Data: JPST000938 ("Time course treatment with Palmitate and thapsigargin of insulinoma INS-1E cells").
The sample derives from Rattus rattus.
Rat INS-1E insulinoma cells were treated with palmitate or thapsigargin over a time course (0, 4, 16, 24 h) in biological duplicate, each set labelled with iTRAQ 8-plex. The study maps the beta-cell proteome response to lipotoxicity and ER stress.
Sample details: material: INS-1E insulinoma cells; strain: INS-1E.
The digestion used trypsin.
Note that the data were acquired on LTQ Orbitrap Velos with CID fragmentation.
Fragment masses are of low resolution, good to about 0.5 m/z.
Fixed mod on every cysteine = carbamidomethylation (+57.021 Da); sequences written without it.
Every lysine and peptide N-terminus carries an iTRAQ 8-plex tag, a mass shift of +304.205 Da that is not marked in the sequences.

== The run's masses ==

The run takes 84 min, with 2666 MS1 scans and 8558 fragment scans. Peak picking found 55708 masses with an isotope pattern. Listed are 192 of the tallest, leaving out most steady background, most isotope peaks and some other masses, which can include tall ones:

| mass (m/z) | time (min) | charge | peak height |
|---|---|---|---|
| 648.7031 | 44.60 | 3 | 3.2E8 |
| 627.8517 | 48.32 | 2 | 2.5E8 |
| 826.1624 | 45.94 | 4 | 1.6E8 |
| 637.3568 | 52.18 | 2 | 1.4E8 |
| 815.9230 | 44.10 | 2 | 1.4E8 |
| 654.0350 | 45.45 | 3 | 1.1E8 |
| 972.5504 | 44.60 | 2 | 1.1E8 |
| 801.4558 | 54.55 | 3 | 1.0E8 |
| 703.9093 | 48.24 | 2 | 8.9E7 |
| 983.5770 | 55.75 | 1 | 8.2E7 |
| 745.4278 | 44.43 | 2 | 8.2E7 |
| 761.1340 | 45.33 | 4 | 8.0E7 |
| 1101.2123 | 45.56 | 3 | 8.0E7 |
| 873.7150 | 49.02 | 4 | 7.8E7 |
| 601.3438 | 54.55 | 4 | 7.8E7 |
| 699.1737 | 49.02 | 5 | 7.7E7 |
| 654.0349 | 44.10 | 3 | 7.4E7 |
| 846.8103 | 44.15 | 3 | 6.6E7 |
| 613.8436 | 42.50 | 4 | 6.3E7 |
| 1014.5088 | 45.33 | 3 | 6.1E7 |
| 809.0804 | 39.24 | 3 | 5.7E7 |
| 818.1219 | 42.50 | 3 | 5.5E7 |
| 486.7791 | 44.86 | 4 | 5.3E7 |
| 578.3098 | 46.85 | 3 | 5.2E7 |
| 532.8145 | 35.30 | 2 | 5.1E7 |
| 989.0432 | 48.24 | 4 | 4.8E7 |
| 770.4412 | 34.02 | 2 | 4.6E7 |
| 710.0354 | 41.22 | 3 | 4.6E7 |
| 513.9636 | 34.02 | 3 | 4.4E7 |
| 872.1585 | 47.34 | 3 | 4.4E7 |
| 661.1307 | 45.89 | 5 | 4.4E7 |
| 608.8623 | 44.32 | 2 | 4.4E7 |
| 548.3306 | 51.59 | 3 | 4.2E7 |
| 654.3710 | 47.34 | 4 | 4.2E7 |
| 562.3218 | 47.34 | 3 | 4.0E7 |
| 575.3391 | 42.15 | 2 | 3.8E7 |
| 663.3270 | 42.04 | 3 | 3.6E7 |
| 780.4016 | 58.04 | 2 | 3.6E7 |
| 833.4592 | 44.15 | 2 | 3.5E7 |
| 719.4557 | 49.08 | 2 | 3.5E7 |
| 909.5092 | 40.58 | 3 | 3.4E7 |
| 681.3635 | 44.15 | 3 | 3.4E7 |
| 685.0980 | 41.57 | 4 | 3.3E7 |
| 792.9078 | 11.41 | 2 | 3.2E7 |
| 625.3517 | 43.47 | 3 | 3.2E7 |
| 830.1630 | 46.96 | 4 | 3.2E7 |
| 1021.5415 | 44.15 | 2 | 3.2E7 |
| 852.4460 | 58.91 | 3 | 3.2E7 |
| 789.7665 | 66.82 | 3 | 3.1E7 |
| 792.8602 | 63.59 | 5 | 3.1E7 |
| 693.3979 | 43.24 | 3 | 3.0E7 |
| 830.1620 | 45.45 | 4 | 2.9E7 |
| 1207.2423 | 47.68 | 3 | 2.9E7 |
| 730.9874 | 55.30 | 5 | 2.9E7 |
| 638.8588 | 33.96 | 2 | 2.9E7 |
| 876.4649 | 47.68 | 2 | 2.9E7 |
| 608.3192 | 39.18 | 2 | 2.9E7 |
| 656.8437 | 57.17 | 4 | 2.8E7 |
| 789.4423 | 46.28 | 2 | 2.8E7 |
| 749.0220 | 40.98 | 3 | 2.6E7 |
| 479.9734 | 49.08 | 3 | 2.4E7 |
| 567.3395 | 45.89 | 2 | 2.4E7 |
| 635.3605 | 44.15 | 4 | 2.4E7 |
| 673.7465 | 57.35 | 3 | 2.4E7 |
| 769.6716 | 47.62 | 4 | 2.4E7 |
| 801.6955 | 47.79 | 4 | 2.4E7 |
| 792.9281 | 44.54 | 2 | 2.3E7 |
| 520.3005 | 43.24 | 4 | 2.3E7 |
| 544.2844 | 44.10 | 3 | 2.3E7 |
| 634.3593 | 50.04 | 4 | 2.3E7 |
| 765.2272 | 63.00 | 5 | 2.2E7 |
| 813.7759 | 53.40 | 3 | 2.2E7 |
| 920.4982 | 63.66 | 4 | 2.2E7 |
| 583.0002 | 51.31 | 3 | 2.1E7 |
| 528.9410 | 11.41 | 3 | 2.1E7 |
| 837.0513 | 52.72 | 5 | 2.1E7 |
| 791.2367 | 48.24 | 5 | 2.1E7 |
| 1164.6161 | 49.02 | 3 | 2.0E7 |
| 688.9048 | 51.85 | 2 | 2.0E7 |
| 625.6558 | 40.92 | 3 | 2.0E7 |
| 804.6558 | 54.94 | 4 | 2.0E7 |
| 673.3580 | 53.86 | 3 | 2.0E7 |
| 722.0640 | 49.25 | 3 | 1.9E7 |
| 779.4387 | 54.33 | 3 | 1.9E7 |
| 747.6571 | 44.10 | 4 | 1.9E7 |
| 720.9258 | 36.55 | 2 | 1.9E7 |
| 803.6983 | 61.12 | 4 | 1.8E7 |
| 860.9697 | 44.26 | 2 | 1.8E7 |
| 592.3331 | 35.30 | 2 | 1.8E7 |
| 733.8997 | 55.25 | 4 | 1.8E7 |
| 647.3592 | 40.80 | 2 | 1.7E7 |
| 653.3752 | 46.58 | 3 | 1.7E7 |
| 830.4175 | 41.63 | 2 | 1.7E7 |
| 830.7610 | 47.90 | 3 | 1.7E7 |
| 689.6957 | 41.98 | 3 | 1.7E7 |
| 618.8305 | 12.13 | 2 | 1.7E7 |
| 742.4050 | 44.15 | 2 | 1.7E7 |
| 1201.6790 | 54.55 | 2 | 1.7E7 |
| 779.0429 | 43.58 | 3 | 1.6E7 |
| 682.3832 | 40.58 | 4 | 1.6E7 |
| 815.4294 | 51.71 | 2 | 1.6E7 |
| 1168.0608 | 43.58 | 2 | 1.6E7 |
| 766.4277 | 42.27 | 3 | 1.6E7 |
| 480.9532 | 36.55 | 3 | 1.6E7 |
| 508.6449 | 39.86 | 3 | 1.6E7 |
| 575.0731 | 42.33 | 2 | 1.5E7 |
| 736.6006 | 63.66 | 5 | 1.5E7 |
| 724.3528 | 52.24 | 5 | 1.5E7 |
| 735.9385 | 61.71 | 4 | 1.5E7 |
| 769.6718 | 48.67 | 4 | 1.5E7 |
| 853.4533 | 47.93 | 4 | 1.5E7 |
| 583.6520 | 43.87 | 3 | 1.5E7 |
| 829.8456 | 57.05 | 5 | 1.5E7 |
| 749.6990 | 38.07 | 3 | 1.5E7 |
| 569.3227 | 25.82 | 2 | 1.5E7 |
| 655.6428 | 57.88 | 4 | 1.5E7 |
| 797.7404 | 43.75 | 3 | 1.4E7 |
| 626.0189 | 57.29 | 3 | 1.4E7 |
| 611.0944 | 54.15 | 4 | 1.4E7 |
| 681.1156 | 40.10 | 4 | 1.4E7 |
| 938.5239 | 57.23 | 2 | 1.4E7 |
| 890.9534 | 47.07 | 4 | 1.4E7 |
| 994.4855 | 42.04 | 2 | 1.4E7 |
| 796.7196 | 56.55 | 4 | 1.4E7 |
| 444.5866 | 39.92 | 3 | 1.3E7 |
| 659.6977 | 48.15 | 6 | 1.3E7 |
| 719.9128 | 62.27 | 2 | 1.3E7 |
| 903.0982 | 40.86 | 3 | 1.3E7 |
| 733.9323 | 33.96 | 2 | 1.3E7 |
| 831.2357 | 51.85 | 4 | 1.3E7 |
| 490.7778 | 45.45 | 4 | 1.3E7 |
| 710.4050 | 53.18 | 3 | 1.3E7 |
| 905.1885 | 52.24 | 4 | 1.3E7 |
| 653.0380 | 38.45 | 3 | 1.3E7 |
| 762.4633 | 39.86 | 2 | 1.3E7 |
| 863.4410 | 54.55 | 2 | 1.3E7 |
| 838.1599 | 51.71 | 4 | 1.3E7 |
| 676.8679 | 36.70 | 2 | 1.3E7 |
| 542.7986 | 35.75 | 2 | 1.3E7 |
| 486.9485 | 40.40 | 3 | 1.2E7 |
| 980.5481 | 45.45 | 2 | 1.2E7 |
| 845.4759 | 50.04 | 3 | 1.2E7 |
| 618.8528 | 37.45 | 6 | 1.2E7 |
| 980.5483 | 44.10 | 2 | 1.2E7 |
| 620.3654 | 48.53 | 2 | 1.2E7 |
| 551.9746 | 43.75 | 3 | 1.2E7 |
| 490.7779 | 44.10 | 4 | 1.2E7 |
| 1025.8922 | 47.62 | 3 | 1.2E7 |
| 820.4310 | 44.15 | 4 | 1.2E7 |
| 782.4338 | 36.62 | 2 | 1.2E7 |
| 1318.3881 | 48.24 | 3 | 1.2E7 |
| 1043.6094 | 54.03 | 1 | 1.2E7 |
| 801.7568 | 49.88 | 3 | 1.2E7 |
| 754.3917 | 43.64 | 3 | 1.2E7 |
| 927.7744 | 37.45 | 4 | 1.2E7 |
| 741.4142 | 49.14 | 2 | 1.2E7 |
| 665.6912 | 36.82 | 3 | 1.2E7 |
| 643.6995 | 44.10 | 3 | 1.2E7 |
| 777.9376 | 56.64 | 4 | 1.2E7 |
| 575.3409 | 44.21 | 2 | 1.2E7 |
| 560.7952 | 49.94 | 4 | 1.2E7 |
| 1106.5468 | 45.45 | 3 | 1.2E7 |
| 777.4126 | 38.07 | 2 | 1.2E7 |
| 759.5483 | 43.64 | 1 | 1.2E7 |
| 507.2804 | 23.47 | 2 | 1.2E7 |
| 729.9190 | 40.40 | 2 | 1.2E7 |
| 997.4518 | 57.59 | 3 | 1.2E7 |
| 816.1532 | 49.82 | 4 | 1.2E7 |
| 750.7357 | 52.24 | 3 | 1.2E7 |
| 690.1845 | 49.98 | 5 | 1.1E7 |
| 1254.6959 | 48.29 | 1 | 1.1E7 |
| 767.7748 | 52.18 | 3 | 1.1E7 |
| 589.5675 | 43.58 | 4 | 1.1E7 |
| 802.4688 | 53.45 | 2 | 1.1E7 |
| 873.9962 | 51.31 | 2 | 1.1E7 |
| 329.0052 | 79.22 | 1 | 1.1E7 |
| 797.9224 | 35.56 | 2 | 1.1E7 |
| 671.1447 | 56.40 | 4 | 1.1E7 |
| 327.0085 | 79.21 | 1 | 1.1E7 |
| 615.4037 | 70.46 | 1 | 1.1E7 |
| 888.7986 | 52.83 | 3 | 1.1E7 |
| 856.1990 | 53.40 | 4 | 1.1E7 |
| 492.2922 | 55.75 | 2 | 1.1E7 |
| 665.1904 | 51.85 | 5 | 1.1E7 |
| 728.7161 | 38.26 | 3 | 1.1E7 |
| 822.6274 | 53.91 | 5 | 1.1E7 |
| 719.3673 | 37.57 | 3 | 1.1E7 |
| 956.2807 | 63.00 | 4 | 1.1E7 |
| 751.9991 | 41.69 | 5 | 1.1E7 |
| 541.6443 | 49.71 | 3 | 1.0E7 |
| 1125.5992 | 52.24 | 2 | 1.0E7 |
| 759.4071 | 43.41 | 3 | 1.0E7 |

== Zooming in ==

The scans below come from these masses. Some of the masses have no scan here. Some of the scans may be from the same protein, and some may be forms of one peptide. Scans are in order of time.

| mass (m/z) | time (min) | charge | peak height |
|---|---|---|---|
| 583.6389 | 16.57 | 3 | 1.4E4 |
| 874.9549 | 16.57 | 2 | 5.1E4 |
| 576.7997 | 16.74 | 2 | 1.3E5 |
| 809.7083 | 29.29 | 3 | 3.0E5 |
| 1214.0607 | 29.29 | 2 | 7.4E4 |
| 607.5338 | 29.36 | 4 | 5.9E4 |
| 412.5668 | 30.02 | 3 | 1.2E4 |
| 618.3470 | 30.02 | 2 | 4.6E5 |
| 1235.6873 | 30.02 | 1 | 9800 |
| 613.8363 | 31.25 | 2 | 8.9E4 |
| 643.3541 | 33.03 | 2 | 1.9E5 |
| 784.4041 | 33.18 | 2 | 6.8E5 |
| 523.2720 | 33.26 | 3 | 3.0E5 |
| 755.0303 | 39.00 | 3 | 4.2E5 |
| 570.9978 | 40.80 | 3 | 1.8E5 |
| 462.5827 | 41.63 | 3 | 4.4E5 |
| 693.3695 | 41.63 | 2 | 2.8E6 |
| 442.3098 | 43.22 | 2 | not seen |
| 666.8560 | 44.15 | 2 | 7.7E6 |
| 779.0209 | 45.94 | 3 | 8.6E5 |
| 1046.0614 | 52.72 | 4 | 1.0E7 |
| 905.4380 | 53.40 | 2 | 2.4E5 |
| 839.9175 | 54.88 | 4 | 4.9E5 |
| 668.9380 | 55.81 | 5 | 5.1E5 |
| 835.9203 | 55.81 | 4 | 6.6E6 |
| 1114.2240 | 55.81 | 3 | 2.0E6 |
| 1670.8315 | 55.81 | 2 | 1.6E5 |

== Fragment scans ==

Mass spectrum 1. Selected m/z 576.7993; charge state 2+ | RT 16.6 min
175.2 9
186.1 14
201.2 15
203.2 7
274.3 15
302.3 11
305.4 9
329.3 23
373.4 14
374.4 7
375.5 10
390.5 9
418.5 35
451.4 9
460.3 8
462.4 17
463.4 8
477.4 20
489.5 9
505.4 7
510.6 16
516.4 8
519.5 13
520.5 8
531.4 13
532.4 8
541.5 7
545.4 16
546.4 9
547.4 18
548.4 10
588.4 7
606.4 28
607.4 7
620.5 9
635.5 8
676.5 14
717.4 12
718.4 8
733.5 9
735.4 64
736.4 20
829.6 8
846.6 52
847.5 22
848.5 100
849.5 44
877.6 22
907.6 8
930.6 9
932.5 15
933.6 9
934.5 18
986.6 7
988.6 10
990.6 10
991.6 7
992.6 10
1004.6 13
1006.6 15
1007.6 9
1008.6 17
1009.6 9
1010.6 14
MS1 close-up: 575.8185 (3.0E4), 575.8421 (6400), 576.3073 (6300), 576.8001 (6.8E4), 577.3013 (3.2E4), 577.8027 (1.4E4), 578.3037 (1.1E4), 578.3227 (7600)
Marked peaks: 735.4 [y(6)], 418.5 [b(1)], 606.4 [y(5)], 477.4 [y(4)], 736.4 [y(6)+i], 547.4 [b(2)], 676.5 [b(3)], 519.5 [a(2)], 717.4 [y(6)-18], 175.2 [y(1)], 390.5 [a(1)], 907.6 [b(5)], 460.3 [y(4)-17], 607.4 [y(5)+i], 588.4 [y(5)-18]
Shortlist:
1. IEECAAR: likely
Protein: Methylmalonyl-CoA mutase, mitochondrial (Mmut, D3ZKG1, Rattus norvegicus), if the peptide is right

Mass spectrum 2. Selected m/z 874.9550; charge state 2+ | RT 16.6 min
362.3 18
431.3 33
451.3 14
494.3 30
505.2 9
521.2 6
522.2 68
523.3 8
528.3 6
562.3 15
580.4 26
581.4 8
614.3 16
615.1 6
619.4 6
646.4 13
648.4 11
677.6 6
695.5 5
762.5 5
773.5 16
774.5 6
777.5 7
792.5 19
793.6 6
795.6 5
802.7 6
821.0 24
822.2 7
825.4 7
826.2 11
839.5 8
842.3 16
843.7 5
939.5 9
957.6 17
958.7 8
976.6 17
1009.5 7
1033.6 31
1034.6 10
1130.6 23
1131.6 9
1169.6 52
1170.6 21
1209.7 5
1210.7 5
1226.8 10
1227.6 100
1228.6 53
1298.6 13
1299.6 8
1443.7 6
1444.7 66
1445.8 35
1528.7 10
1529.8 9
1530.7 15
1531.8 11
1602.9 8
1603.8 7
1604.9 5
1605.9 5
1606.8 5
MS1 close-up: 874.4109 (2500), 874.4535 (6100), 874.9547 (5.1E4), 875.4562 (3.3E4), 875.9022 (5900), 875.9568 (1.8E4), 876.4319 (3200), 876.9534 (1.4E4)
Marked peaks: 1227.6 [y(9)], 522.2 [b(2)], 1228.6 [y(9)+i], 1169.6 [b(9)], 431.3 [y(5)-18^2], 1033.6 [y(7)], 494.3 [a(2)], 580.4 [y(2)], 1130.6 [y(8)], 1170.6 [b(9)+i], 792.5 [y(4)], 362.3 [b(1)], 976.6 [y(6)], 957.6 [b(7)], 614.3 [y(9)^2], 773.5 [b(5)], 562.3 [y(2)-18], 451.3 [y(1)], 1298.6 [b(10)], 1034.6 [y(7)+i], 1131.6 [y(8)+i], 939.5 [b(7)-18], 505.2 [b(2)-17], 958.7 [b(7)+i], 523.3 [b(2)+i], 1299.6 [b(10)+i], 581.4 [y(2)+i], 619.4 [b(3)], 793.6 [y(4)+i], 1210.7 [y(9)-17], 1209.7 [y(9)-18], 695.5 [y(3)]
Shortlist:
1. GCPPGPSPDEK: near certain
Protein: Leukocyte receptor cluster member 1 (Leng1, D3ZER8, Rattus norvegicus)

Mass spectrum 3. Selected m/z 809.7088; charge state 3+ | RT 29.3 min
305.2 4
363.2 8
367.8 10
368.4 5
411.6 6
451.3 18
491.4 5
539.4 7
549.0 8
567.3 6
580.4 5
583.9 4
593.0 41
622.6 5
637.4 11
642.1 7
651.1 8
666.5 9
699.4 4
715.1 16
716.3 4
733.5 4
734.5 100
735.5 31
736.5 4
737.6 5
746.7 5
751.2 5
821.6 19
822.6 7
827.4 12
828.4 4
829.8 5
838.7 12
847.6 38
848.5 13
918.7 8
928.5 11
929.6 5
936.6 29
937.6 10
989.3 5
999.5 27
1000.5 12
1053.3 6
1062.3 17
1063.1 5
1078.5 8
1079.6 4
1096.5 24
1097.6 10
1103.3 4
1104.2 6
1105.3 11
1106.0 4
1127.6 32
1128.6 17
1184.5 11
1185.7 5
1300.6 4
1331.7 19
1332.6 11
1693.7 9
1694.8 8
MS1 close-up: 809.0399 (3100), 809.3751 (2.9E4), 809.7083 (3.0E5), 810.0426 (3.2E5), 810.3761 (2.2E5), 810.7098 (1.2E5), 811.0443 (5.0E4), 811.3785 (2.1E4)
Marked peaks: 734.5 [y(4)], 593.0 [b(8)^2], 847.6 [b(12)^2], 1127.6 [b(7)], 735.5 [y(4)+i], 936.6 [y(6)], 999.5 [b(6)], 1096.5 [y(7)], 821.6 [y(5)], 1331.7 [b(9)], 451.3 [y(1)], 1128.6 [b(7)+i], 715.1 [y(10)^2], 838.7 [b(12)-18^2], 827.4 [b(4)], 1000.5 [b(6)+i], 637.4 [y(3)], 928.5 [b(5)], 1184.5 [b(8)], 1332.6 [b(9)+i], 367.8 [y(4)^2], 937.6 [y(6)+i], 1097.6 [y(7)+i], 1693.7 [b(12)], 666.5 [b(9)^2], 651.1 [y(9)^2], 1694.8 [b(12)+i], 549.0 [y(7)^2], 1078.5 [y(7)-18], 539.4 [b(2)], 822.6 [y(5)+i], 1185.7 [b(8)+i], 929.6 [b(5)+i], 622.6 [y(8)^2], 580.4 [y(2)], 828.4 [b(4)+i], 1300.6 [y(9)], 699.4 [b(3)], 583.9 [b(8)-18^2]
Shortlist:
1. SM[Oxidation]CQTAQGFCDSPGEK: near certain
Protein: Vacuolar protein sorting-associated protein 51 homolog (Vps51, A6HZC7, Rattus norvegicus)

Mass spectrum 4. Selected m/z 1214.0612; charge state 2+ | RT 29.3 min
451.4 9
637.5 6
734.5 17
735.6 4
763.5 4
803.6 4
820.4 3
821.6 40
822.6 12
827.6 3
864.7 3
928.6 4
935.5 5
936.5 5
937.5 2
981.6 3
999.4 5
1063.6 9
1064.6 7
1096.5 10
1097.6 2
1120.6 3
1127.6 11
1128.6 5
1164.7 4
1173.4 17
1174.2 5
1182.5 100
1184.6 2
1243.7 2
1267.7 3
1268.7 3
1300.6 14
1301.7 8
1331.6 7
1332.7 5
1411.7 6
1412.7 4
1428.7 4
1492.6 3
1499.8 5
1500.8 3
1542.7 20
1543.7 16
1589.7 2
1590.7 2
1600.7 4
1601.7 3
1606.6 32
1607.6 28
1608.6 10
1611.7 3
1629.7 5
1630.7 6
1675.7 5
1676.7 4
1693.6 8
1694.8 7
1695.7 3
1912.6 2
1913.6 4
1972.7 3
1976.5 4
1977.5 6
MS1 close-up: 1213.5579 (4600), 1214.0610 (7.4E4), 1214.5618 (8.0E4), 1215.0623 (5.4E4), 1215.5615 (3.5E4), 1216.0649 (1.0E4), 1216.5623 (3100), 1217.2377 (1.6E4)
Same neutral mass as scan 3, in a different charge state and at about the same time. Shared peaks include scan 3's b(12), y(1), y(3), y(4), y(5), y(6), y(7) and y(9).
Marked peaks: 821.6 [y(5)], 1606.6 [b(11)], 1607.6 [b(11)+i], 734.5 [y(4)], 1300.6 [y(9)], 822.6 [y(5)+i], 1127.6 [b(7)], 1096.5 [y(7)], 451.4 [y(1)], 1693.6 [b(12)], 1301.7 [y(9)+i], 1694.8 [b(12)+i], 1331.6 [b(9)], 1411.7 [y(10)-17], 637.5 [y(3)], 1675.7 [b(12)-18], 1332.7 [b(9)+i], 936.5 [y(6)], 1128.6 [b(7)+i], 1499.8 [y(11)], 999.4 [b(6)], 1600.7 [y(12)], 1412.7 [y(10)-17+i], 803.6 [y(5)-18], 735.6 [y(4)+i], 1428.7 [y(10)], 928.6 [b(5)], 1500.8 [y(11)+i], 1601.7 [y(12)+i], 981.6 [b(6)-18], 1590.7 [b(11)-17+i], 1589.7 [b(11)-17], 1184.6 [b(8)], 937.5 [y(6)+i], 1243.7 [y(8)], 1097.6 [y(7)+i]
Shortlist:
1. SM[Oxidation]CQTAQGFCDSPGEK: near certain
Protein: Vacuolar protein sorting-associated protein 51 homolog (Vps51, A6HZC7, Rattus norvegicus)

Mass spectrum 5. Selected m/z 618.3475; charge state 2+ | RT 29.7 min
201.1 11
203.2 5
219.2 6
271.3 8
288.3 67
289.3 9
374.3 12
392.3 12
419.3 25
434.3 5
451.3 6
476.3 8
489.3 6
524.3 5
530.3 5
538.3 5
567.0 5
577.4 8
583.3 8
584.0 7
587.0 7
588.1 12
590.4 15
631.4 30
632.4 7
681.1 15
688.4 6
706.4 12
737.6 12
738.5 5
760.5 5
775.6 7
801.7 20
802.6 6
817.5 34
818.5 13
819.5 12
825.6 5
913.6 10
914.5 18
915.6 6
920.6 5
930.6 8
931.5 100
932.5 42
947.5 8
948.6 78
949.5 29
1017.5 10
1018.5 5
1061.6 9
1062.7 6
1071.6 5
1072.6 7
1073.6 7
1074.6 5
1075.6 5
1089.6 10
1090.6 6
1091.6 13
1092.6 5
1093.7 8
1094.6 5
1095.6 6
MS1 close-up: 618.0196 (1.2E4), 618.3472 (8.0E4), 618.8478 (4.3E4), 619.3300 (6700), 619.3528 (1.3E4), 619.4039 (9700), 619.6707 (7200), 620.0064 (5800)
Marked peaks: 931.5 [b(6)-17], 948.6 [b(6)], 288.3 [y(2)], 932.5 [b(6)-17+i], 817.5 [y(7)], 631.4 [y(5)], 949.5 [b(6)+i], 419.3 [b(1)], 818.5 [y(7)+i], 706.4 [b(4)], 1061.6 [b(7)], 476.3 [b(2)], 930.6 [b(6)-18], 577.4 [a(3)], 271.3 [y(2)-17], 632.4 [y(5)+i], 688.4 [b(4)-18], 1062.7 [b(7)+i], 760.5 [y(6)], 920.6 [a(6)], 530.3 [y(4)]
Shortlist:
1. NGETIELR: very likely
Protein: Transcobalamin-2 (Tcn2, Q9R0D6, Rattus norvegicus)

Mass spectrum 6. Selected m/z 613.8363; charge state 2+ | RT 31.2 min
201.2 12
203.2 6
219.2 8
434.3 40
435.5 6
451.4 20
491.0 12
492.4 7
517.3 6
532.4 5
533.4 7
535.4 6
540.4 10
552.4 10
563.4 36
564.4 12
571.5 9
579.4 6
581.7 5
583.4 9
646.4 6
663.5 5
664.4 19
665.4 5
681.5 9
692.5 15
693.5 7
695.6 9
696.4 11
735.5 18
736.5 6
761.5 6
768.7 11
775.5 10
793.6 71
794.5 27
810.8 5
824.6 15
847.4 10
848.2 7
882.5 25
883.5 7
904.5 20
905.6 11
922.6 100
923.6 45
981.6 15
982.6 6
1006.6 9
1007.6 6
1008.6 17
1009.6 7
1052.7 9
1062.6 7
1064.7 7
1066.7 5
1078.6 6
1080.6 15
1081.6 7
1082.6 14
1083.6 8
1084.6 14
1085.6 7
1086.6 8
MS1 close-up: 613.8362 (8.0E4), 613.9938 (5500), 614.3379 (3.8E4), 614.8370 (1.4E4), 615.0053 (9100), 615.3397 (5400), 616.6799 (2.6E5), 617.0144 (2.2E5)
Marked peaks: 793.6 [y(7)], 434.3 [b(1)], 563.4 [y(5)], 794.5 [y(7)+i], 882.5 [b(5)], 664.4 [b(3)], 735.5 [b(4)], 692.5 [y(6)], 981.6 [b(6)], 564.4 [y(5)+i], 775.5 [y(7)-18], 1052.7 [b(7)], 693.5 [y(6)+i], 492.4 [y(4)], 883.5 [b(5)+i], 535.4 [b(2)], 736.5 [b(4)+i], 517.3 [b(2)-18], 646.4 [b(3)-18], 435.5 [b(1)+i], 982.6 [b(6)+i], 665.4 [b(3)+i]
Shortlist:
1. ETEAFVAR: near certain
Protein: Peroxisomal ATPase PEX1 (Pex1, D3ZZB2, Rattus norvegicus)

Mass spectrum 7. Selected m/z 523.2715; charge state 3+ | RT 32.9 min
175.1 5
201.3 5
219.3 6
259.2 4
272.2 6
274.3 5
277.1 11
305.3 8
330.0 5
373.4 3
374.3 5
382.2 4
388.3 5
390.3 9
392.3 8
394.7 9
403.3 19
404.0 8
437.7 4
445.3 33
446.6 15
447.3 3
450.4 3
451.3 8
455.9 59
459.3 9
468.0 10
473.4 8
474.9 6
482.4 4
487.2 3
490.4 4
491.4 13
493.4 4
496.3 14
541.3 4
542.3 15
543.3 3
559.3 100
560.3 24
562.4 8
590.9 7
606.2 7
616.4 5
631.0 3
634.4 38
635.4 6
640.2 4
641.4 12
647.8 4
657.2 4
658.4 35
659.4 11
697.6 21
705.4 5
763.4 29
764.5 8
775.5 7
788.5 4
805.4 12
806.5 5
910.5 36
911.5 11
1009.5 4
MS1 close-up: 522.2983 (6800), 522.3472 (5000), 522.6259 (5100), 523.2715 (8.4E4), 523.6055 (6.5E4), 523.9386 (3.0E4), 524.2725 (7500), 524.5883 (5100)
Marked peaks: 559.3 [y(5)], 455.9 [b(5)^2], 634.4 [b(3)], 910.5 [b(5)], 658.4 [y(6)], 445.3 [y(4)], 763.4 [b(4)], 560.3 [y(5)+i], 697.6 [b(10)^2], 403.3 [y(7)^2], 542.3 [y(5)-17], 496.3 [b(6)-18^2], 641.4 [y(6)-17], 805.4 [y(7)], 659.4 [y(6)+i], 911.5 [b(5)+i], 468.0 [y(8)^2], 764.5 [b(4)+i], 562.4 [b(7)^2], 392.3 [b(1)], 590.9 [b(8)^2], 635.4 [b(3)+i], 388.3 [y(3)], 175.1 [y(1)], 806.5 [y(7)+i], 274.3 [y(2)], 616.4 [b(3)-18], 1009.5 [b(6)], 493.4 [a(2)], 647.8 [b(9)^2], 543.3 [y(5)-17+i]
Shortlist:
1. SELEM[Oxidation]VNGNVR: near certain
Protein: Target of myb1 homolog (Chicken), isoform CRA_a (Tom1, A6JY95, Rattus norvegicus)

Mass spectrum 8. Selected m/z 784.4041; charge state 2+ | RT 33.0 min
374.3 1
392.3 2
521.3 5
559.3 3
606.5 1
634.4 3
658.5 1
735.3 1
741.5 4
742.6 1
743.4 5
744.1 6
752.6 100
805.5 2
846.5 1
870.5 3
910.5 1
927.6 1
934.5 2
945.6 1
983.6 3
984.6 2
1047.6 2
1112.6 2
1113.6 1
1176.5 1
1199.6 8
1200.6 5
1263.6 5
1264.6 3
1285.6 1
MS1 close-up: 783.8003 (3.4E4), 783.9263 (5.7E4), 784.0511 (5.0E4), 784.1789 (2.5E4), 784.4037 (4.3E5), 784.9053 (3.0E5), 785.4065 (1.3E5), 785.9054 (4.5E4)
The same neutral mass as scan 7, in a different charge state and at about the same time. Shared peaks include scan 7's b(1), b(3), b(5) and y(5).
Marked peaks: 521.3 [b(2)], 634.4 [b(3)], 559.3 [y(5)], 392.3 [b(1)], 910.5 [b(5)]
Shortlist:
1. SELEM[Oxidation]VNGNVR: very likely
Protein: Target of myb1 homolog (Chicken), isoform CRA_a (Tom1, A6JY95, Rattus norvegicus)

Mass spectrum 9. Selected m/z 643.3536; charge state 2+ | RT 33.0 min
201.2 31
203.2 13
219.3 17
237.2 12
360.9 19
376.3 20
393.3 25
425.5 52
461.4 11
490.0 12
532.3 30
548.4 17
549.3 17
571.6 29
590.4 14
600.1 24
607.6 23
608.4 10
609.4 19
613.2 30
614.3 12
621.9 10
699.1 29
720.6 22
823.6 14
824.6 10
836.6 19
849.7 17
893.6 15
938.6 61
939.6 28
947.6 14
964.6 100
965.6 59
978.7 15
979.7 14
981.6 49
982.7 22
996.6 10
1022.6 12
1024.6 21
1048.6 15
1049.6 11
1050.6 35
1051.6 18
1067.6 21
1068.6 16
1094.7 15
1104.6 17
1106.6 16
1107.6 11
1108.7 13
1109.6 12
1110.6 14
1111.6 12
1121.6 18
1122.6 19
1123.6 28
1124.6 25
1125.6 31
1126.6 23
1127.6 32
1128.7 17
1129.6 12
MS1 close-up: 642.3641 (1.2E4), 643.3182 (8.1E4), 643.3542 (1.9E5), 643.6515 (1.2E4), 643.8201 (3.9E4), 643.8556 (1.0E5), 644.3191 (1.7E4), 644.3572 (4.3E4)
Marked peaks: nothing assigned
Shortlist: no reliable match

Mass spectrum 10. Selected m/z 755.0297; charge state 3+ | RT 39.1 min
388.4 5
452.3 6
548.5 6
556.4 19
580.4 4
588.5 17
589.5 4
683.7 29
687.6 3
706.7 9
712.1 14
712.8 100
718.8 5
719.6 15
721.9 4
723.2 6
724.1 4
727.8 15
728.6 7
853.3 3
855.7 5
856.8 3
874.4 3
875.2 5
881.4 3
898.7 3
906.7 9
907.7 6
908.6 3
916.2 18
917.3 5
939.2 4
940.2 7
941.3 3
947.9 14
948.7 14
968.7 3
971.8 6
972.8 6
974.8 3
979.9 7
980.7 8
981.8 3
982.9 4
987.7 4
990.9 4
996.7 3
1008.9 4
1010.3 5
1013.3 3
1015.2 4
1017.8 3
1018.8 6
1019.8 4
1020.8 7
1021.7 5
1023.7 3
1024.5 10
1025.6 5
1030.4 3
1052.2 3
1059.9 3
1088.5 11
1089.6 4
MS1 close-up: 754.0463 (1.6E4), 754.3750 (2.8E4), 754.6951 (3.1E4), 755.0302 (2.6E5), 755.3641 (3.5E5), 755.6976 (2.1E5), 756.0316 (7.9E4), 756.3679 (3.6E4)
Marked peaks: nothing assigned
Shortlist: unidentified

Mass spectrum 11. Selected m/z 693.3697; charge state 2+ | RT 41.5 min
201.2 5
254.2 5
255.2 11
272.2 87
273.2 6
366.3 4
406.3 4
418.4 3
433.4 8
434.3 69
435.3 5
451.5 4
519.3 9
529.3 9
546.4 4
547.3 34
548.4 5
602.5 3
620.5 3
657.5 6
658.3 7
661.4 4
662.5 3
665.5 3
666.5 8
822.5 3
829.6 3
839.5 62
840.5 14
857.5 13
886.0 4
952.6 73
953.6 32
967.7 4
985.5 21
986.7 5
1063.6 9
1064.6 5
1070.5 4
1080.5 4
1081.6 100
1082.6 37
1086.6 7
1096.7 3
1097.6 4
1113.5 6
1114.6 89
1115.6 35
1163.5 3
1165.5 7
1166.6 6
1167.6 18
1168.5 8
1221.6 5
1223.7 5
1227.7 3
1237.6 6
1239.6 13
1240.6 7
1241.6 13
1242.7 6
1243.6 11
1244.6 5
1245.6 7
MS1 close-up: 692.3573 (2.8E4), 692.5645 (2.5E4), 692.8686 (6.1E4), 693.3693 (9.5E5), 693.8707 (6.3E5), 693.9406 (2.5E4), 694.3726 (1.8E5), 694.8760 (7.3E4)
Marked peaks: 1114.6 [b(6)], 272.2 [y(2)], 952.6 [y(7)], 434.3 [b(1)], 839.5 [y(6)], 1115.6 [b(6)+i], 547.3 [b(2)], 953.6 [y(7)+i], 985.5 [b(5)], 840.5 [y(6)+i], 857.5 [b(4)], 255.2 [y(2)-17], 529.3 [y(4)], 519.3 [a(2)], 666.5 [a(3)], 1086.6 [a(6)], 435.3 [b(1)+i], 986.7 [b(5)+i], 548.4 [b(2)+i], 254.2 [y(2)-18], 406.3 [a(1)], 1097.6 [b(6)-17], 967.7 [b(5)-18], 1096.7 [b(6)-18], 822.5 [y(6)-17], 829.6 [a(4)]
Shortlist:
1. EIFYQEPR: near certain
Protein: Proline-rich protein 3 (Prr3, Q6MG07, Rattus norvegicus)

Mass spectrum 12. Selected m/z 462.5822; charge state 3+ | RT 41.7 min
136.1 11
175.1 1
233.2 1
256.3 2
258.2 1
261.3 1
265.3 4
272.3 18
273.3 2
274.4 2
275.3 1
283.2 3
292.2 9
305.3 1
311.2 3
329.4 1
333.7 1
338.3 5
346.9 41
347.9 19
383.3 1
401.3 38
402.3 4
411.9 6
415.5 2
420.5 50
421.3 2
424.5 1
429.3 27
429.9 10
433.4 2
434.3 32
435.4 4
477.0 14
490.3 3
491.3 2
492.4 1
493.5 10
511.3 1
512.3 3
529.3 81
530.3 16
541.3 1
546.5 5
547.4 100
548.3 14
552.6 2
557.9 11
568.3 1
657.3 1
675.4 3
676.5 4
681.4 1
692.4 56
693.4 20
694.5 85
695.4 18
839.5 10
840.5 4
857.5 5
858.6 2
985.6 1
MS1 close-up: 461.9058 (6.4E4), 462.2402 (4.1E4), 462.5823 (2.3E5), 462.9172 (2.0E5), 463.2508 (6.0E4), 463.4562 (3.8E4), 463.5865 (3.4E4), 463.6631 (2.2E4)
Same neutral mass as scan 11, at another charge and at about the same time. Shared peaks include scan 11's b(1), b(2), b(4), b(5), y(2), y(4) and y(6).
Marked peaks: 547.4 [b(2)], 694.5 [b(3)], 529.3 [y(4)], 692.4 [y(5)], 420.5 [y(6)^2], 346.9 [y(5)^2], 401.3 [y(3)], 434.3 [b(1)], 429.3 [b(4)^2], 693.4 [y(5)+i], 695.4 [b(3)+i], 272.3 [y(2)], 530.3 [y(4)+i], 548.3 [b(2)+i], 477.0 [y(7)^2], 136.1 [immonium Y], 557.9 [b(6)^2], 839.5 [y(6)], 493.5 [b(5)^2], 857.5 [b(4)], 840.5 [y(6)+i], 435.4 [b(1)+i], 265.3 [y(4)^2], 402.3 [y(3)+i], 676.5 [b(3)-18], 512.3 [y(4)-17], 675.4 [y(5)-17], 256.3 [y(4)-18^2], 858.6 [b(4)+i], 985.6 [b(5)]
Shortlist:
1. EIFYQEPR: near certain
Protein: Proline-rich protein 3 (Prr3, Q6MG07, Rattus norvegicus)

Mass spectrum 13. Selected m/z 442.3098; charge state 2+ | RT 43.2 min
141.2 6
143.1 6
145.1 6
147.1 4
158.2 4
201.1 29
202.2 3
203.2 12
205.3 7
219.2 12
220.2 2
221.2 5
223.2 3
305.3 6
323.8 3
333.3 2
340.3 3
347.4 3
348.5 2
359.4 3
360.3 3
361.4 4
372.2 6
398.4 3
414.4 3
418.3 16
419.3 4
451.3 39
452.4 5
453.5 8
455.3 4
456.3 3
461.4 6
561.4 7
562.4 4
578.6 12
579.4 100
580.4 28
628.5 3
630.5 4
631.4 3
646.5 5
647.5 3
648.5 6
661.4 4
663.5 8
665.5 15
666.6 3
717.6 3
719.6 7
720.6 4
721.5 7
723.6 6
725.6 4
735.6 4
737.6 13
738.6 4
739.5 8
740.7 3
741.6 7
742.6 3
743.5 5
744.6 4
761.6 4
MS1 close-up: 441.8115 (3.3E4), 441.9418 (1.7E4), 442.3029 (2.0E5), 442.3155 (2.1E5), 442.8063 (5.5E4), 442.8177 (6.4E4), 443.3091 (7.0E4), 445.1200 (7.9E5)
Marked peaks: nothing assigned
Shortlist: not identified

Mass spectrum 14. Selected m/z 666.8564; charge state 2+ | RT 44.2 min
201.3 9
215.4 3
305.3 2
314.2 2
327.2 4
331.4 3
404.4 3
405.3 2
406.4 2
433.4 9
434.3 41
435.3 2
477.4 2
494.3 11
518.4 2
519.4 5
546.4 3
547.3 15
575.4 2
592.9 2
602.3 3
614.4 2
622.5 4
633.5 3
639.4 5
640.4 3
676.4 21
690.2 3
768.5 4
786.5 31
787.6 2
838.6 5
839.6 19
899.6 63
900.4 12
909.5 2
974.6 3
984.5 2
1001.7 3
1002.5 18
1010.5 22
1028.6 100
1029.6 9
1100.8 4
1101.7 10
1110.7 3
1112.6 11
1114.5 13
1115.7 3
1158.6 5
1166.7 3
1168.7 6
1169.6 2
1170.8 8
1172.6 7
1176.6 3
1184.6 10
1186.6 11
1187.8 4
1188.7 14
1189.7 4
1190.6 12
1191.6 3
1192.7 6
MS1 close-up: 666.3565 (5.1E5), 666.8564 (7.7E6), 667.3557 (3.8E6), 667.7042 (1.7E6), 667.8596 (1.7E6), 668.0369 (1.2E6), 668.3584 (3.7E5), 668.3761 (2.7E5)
Marked peaks: 899.6 [y(7)], 434.3 [b(1)], 786.5 [y(6)], 676.4 [b(3)], 839.6 [b(4)], 1002.5 [b(5)], 547.3 [b(2)], 900.4 [y(7)+i], 494.3 [y(4)], 1101.7 [b(6)], 519.4 [a(2)], 1158.6 [b(7)], 639.4 [y(5)-18], 768.5 [y(6)-18], 974.6 [a(5)], 331.4 [y(3)], 984.5 [b(5)-18], 477.4 [y(4)-17], 787.6 [y(6)+i], 435.3 [b(1)+i], 406.4 [a(1)], 314.2 [y(3)-17]
Shortlist:
1. ELEYYVGR: near certain
Protein: NPC intracellular cholesterol transporter 1 (Npc1, G3V7K5, Rattus norvegicus)

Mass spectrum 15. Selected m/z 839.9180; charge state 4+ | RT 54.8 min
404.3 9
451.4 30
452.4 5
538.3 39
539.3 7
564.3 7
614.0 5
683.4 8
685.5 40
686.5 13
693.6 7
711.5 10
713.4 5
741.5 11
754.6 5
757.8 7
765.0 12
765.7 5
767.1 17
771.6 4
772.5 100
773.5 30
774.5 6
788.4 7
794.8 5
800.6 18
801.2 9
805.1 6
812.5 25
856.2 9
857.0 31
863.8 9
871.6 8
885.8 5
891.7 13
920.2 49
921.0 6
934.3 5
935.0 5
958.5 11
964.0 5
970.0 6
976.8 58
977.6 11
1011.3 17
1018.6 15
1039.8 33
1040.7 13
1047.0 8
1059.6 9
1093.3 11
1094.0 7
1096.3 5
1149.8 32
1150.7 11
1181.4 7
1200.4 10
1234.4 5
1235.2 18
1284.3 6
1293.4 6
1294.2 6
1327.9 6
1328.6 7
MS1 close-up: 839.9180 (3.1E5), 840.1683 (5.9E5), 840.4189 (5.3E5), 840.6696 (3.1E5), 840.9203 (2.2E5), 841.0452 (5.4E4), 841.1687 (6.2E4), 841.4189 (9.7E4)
Marked peaks: 772.5 [y(4)], 685.5 [y(3)], 538.3 [y(2)], 1149.8 [b(17)^2], 773.5 [y(4)+i], 451.4 [y(1)], 686.5 [y(3)+i], 958.5 [y(6)], 1093.3 [b(16)^2], 1200.4 [b(18)^2], 1059.6 [y(7)], 871.6 [y(5)], 539.3 [y(2)+i], 1293.4 [b(20)^2], 1284.3 [b(20)-18^2], 754.6 [y(4)-18], 452.4 [y(1)+i]
Shortlist:
1. ADQELM[Dioxidation]TYSHDNIICGITSVSFSK: long shot
Protein: Guanine nucleotide-binding protein G(I)/G(S)/G(T) subunit beta-1 (Gnb1, P54311, Rattus norvegicus), if the peptide is right

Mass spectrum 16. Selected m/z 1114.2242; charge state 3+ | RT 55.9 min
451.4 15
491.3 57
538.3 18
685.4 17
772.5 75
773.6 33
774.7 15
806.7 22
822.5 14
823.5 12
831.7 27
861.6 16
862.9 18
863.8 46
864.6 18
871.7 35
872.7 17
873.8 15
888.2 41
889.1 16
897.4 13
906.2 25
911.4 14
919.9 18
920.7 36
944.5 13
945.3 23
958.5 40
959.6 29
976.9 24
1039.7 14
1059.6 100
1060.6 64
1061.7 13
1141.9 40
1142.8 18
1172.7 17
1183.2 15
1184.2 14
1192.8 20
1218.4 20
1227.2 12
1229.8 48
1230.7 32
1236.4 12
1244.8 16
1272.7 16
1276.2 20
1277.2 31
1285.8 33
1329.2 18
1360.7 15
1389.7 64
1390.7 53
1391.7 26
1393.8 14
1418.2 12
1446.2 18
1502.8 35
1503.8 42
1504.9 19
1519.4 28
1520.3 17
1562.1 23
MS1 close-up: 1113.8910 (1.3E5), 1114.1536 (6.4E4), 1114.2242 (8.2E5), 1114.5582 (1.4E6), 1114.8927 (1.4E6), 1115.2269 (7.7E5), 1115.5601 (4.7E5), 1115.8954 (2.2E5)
Marked peaks: 1059.6 [y(7)], 772.5 [y(4)], 1060.6 [y(7)+i], 1389.7 [y(10)], 491.3 [b(2)], 1390.7 [y(10)+i], 1229.8 [y(9)], 863.8 [b(12)^2], 1141.9 [b(17)^2], 958.5 [y(6)], 1502.8 [y(11)], 871.7 [y(5)], 773.6 [y(4)+i], 1230.7 [y(9)+i], 959.6 [y(6)+i], 976.9 [b(14)^2], 806.7 [b(11)^2], 1276.2 [b(20)-18^2], 538.3 [y(2)], 1446.2 [b(23)^2], 919.9 [b(13)^2], 685.4 [y(3)], 1172.7 [y(8)], 872.7 [y(5)+i], 1272.7 [b(8)], 861.6 [b(5)], 451.4 [y(1)], 1183.2 [b(18)-18^2]
Shortlist:
1. ADQELM[Oxidation]TYSHDNIICGITSVSFSK: near certain
Protein: Guanine nucleotide-binding protein G(I)/G(S)/G(T) subunit beta-1 (Gnb1, P54311, Rattus norvegicus)

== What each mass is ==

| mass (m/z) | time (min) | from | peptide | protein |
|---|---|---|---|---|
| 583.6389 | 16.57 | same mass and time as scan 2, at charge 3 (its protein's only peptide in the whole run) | GCPPGPSPDEK | Leng1 (rests on one peptide) |
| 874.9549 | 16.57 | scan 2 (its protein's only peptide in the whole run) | GCPPGPSPDEK | Leng1 (rests on one peptide) |
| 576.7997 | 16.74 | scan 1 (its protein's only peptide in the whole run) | IEECAAR (uncertain) | Mmut, if the peptide is right (rests on one peptide) |
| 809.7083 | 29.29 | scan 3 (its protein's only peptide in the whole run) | SM[Oxidation]CQTAQGFCDSPGEK | Vps51 (rests on one peptide) |
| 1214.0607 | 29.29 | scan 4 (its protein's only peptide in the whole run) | SM[Oxidation]CQTAQGFCDSPGEK | Vps51 (rests on one peptide) |
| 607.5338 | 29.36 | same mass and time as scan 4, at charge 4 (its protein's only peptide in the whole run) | SM[Oxidation]CQTAQGFCDSPGEK | Vps51 (rests on one peptide) |
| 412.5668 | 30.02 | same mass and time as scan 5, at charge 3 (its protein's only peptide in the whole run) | NGETIELR | Tcn2 (rests on one peptide) |
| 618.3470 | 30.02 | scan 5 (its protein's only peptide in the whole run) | NGETIELR | Tcn2 (rests on one peptide) |
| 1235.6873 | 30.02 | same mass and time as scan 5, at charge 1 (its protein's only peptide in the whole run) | NGETIELR | Tcn2 (rests on one peptide) |
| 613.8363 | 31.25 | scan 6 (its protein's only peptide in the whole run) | ETEAFVAR | Pex1 (rests on one peptide) |
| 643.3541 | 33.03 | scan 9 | not assigned | - |
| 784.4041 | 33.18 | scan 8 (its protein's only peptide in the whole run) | SELEM[Oxidation]VNGNVR | Tom1 (rests on one peptide) |
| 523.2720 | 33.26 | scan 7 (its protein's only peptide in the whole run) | SELEM[Oxidation]VNGNVR | Tom1 (rests on one peptide) |
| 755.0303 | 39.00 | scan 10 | not assigned | - |
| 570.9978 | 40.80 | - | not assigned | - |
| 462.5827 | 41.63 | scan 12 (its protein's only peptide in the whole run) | EIFYQEPR | Prr3 (rests on one peptide) |
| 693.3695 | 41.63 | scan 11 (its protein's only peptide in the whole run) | EIFYQEPR | Prr3 (rests on one peptide) |
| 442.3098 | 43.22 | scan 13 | not assigned | - |
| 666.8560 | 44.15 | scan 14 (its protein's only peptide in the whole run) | ELEYYVGR | Npc1 (rests on one peptide) |
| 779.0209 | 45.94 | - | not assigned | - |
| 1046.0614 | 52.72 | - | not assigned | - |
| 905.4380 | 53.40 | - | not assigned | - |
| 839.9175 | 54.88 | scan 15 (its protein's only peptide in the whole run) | ADQELM[Dioxidation]TYSHDNIICGITSVSFSK (only a guess) | Gnb1, if the peptide is right (rests on one peptide) |
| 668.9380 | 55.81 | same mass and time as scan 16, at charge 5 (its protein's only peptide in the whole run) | ADQELM[Oxidation]TYSHDNIICGITSVSFSK | Gnb1 (rests on one peptide) |
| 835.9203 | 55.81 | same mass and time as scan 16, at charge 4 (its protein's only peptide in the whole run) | ADQELM[Oxidation]TYSHDNIICGITSVSFSK | Gnb1 (rests on one peptide) |
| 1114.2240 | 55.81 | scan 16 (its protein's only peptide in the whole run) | ADQELM[Oxidation]TYSHDNIICGITSVSFSK | Gnb1 (rests on one peptide) |
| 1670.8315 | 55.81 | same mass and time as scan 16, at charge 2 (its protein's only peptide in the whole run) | ADQELM[Oxidation]TYSHDNIICGITSVSFSK | Gnb1 (rests on one peptide) |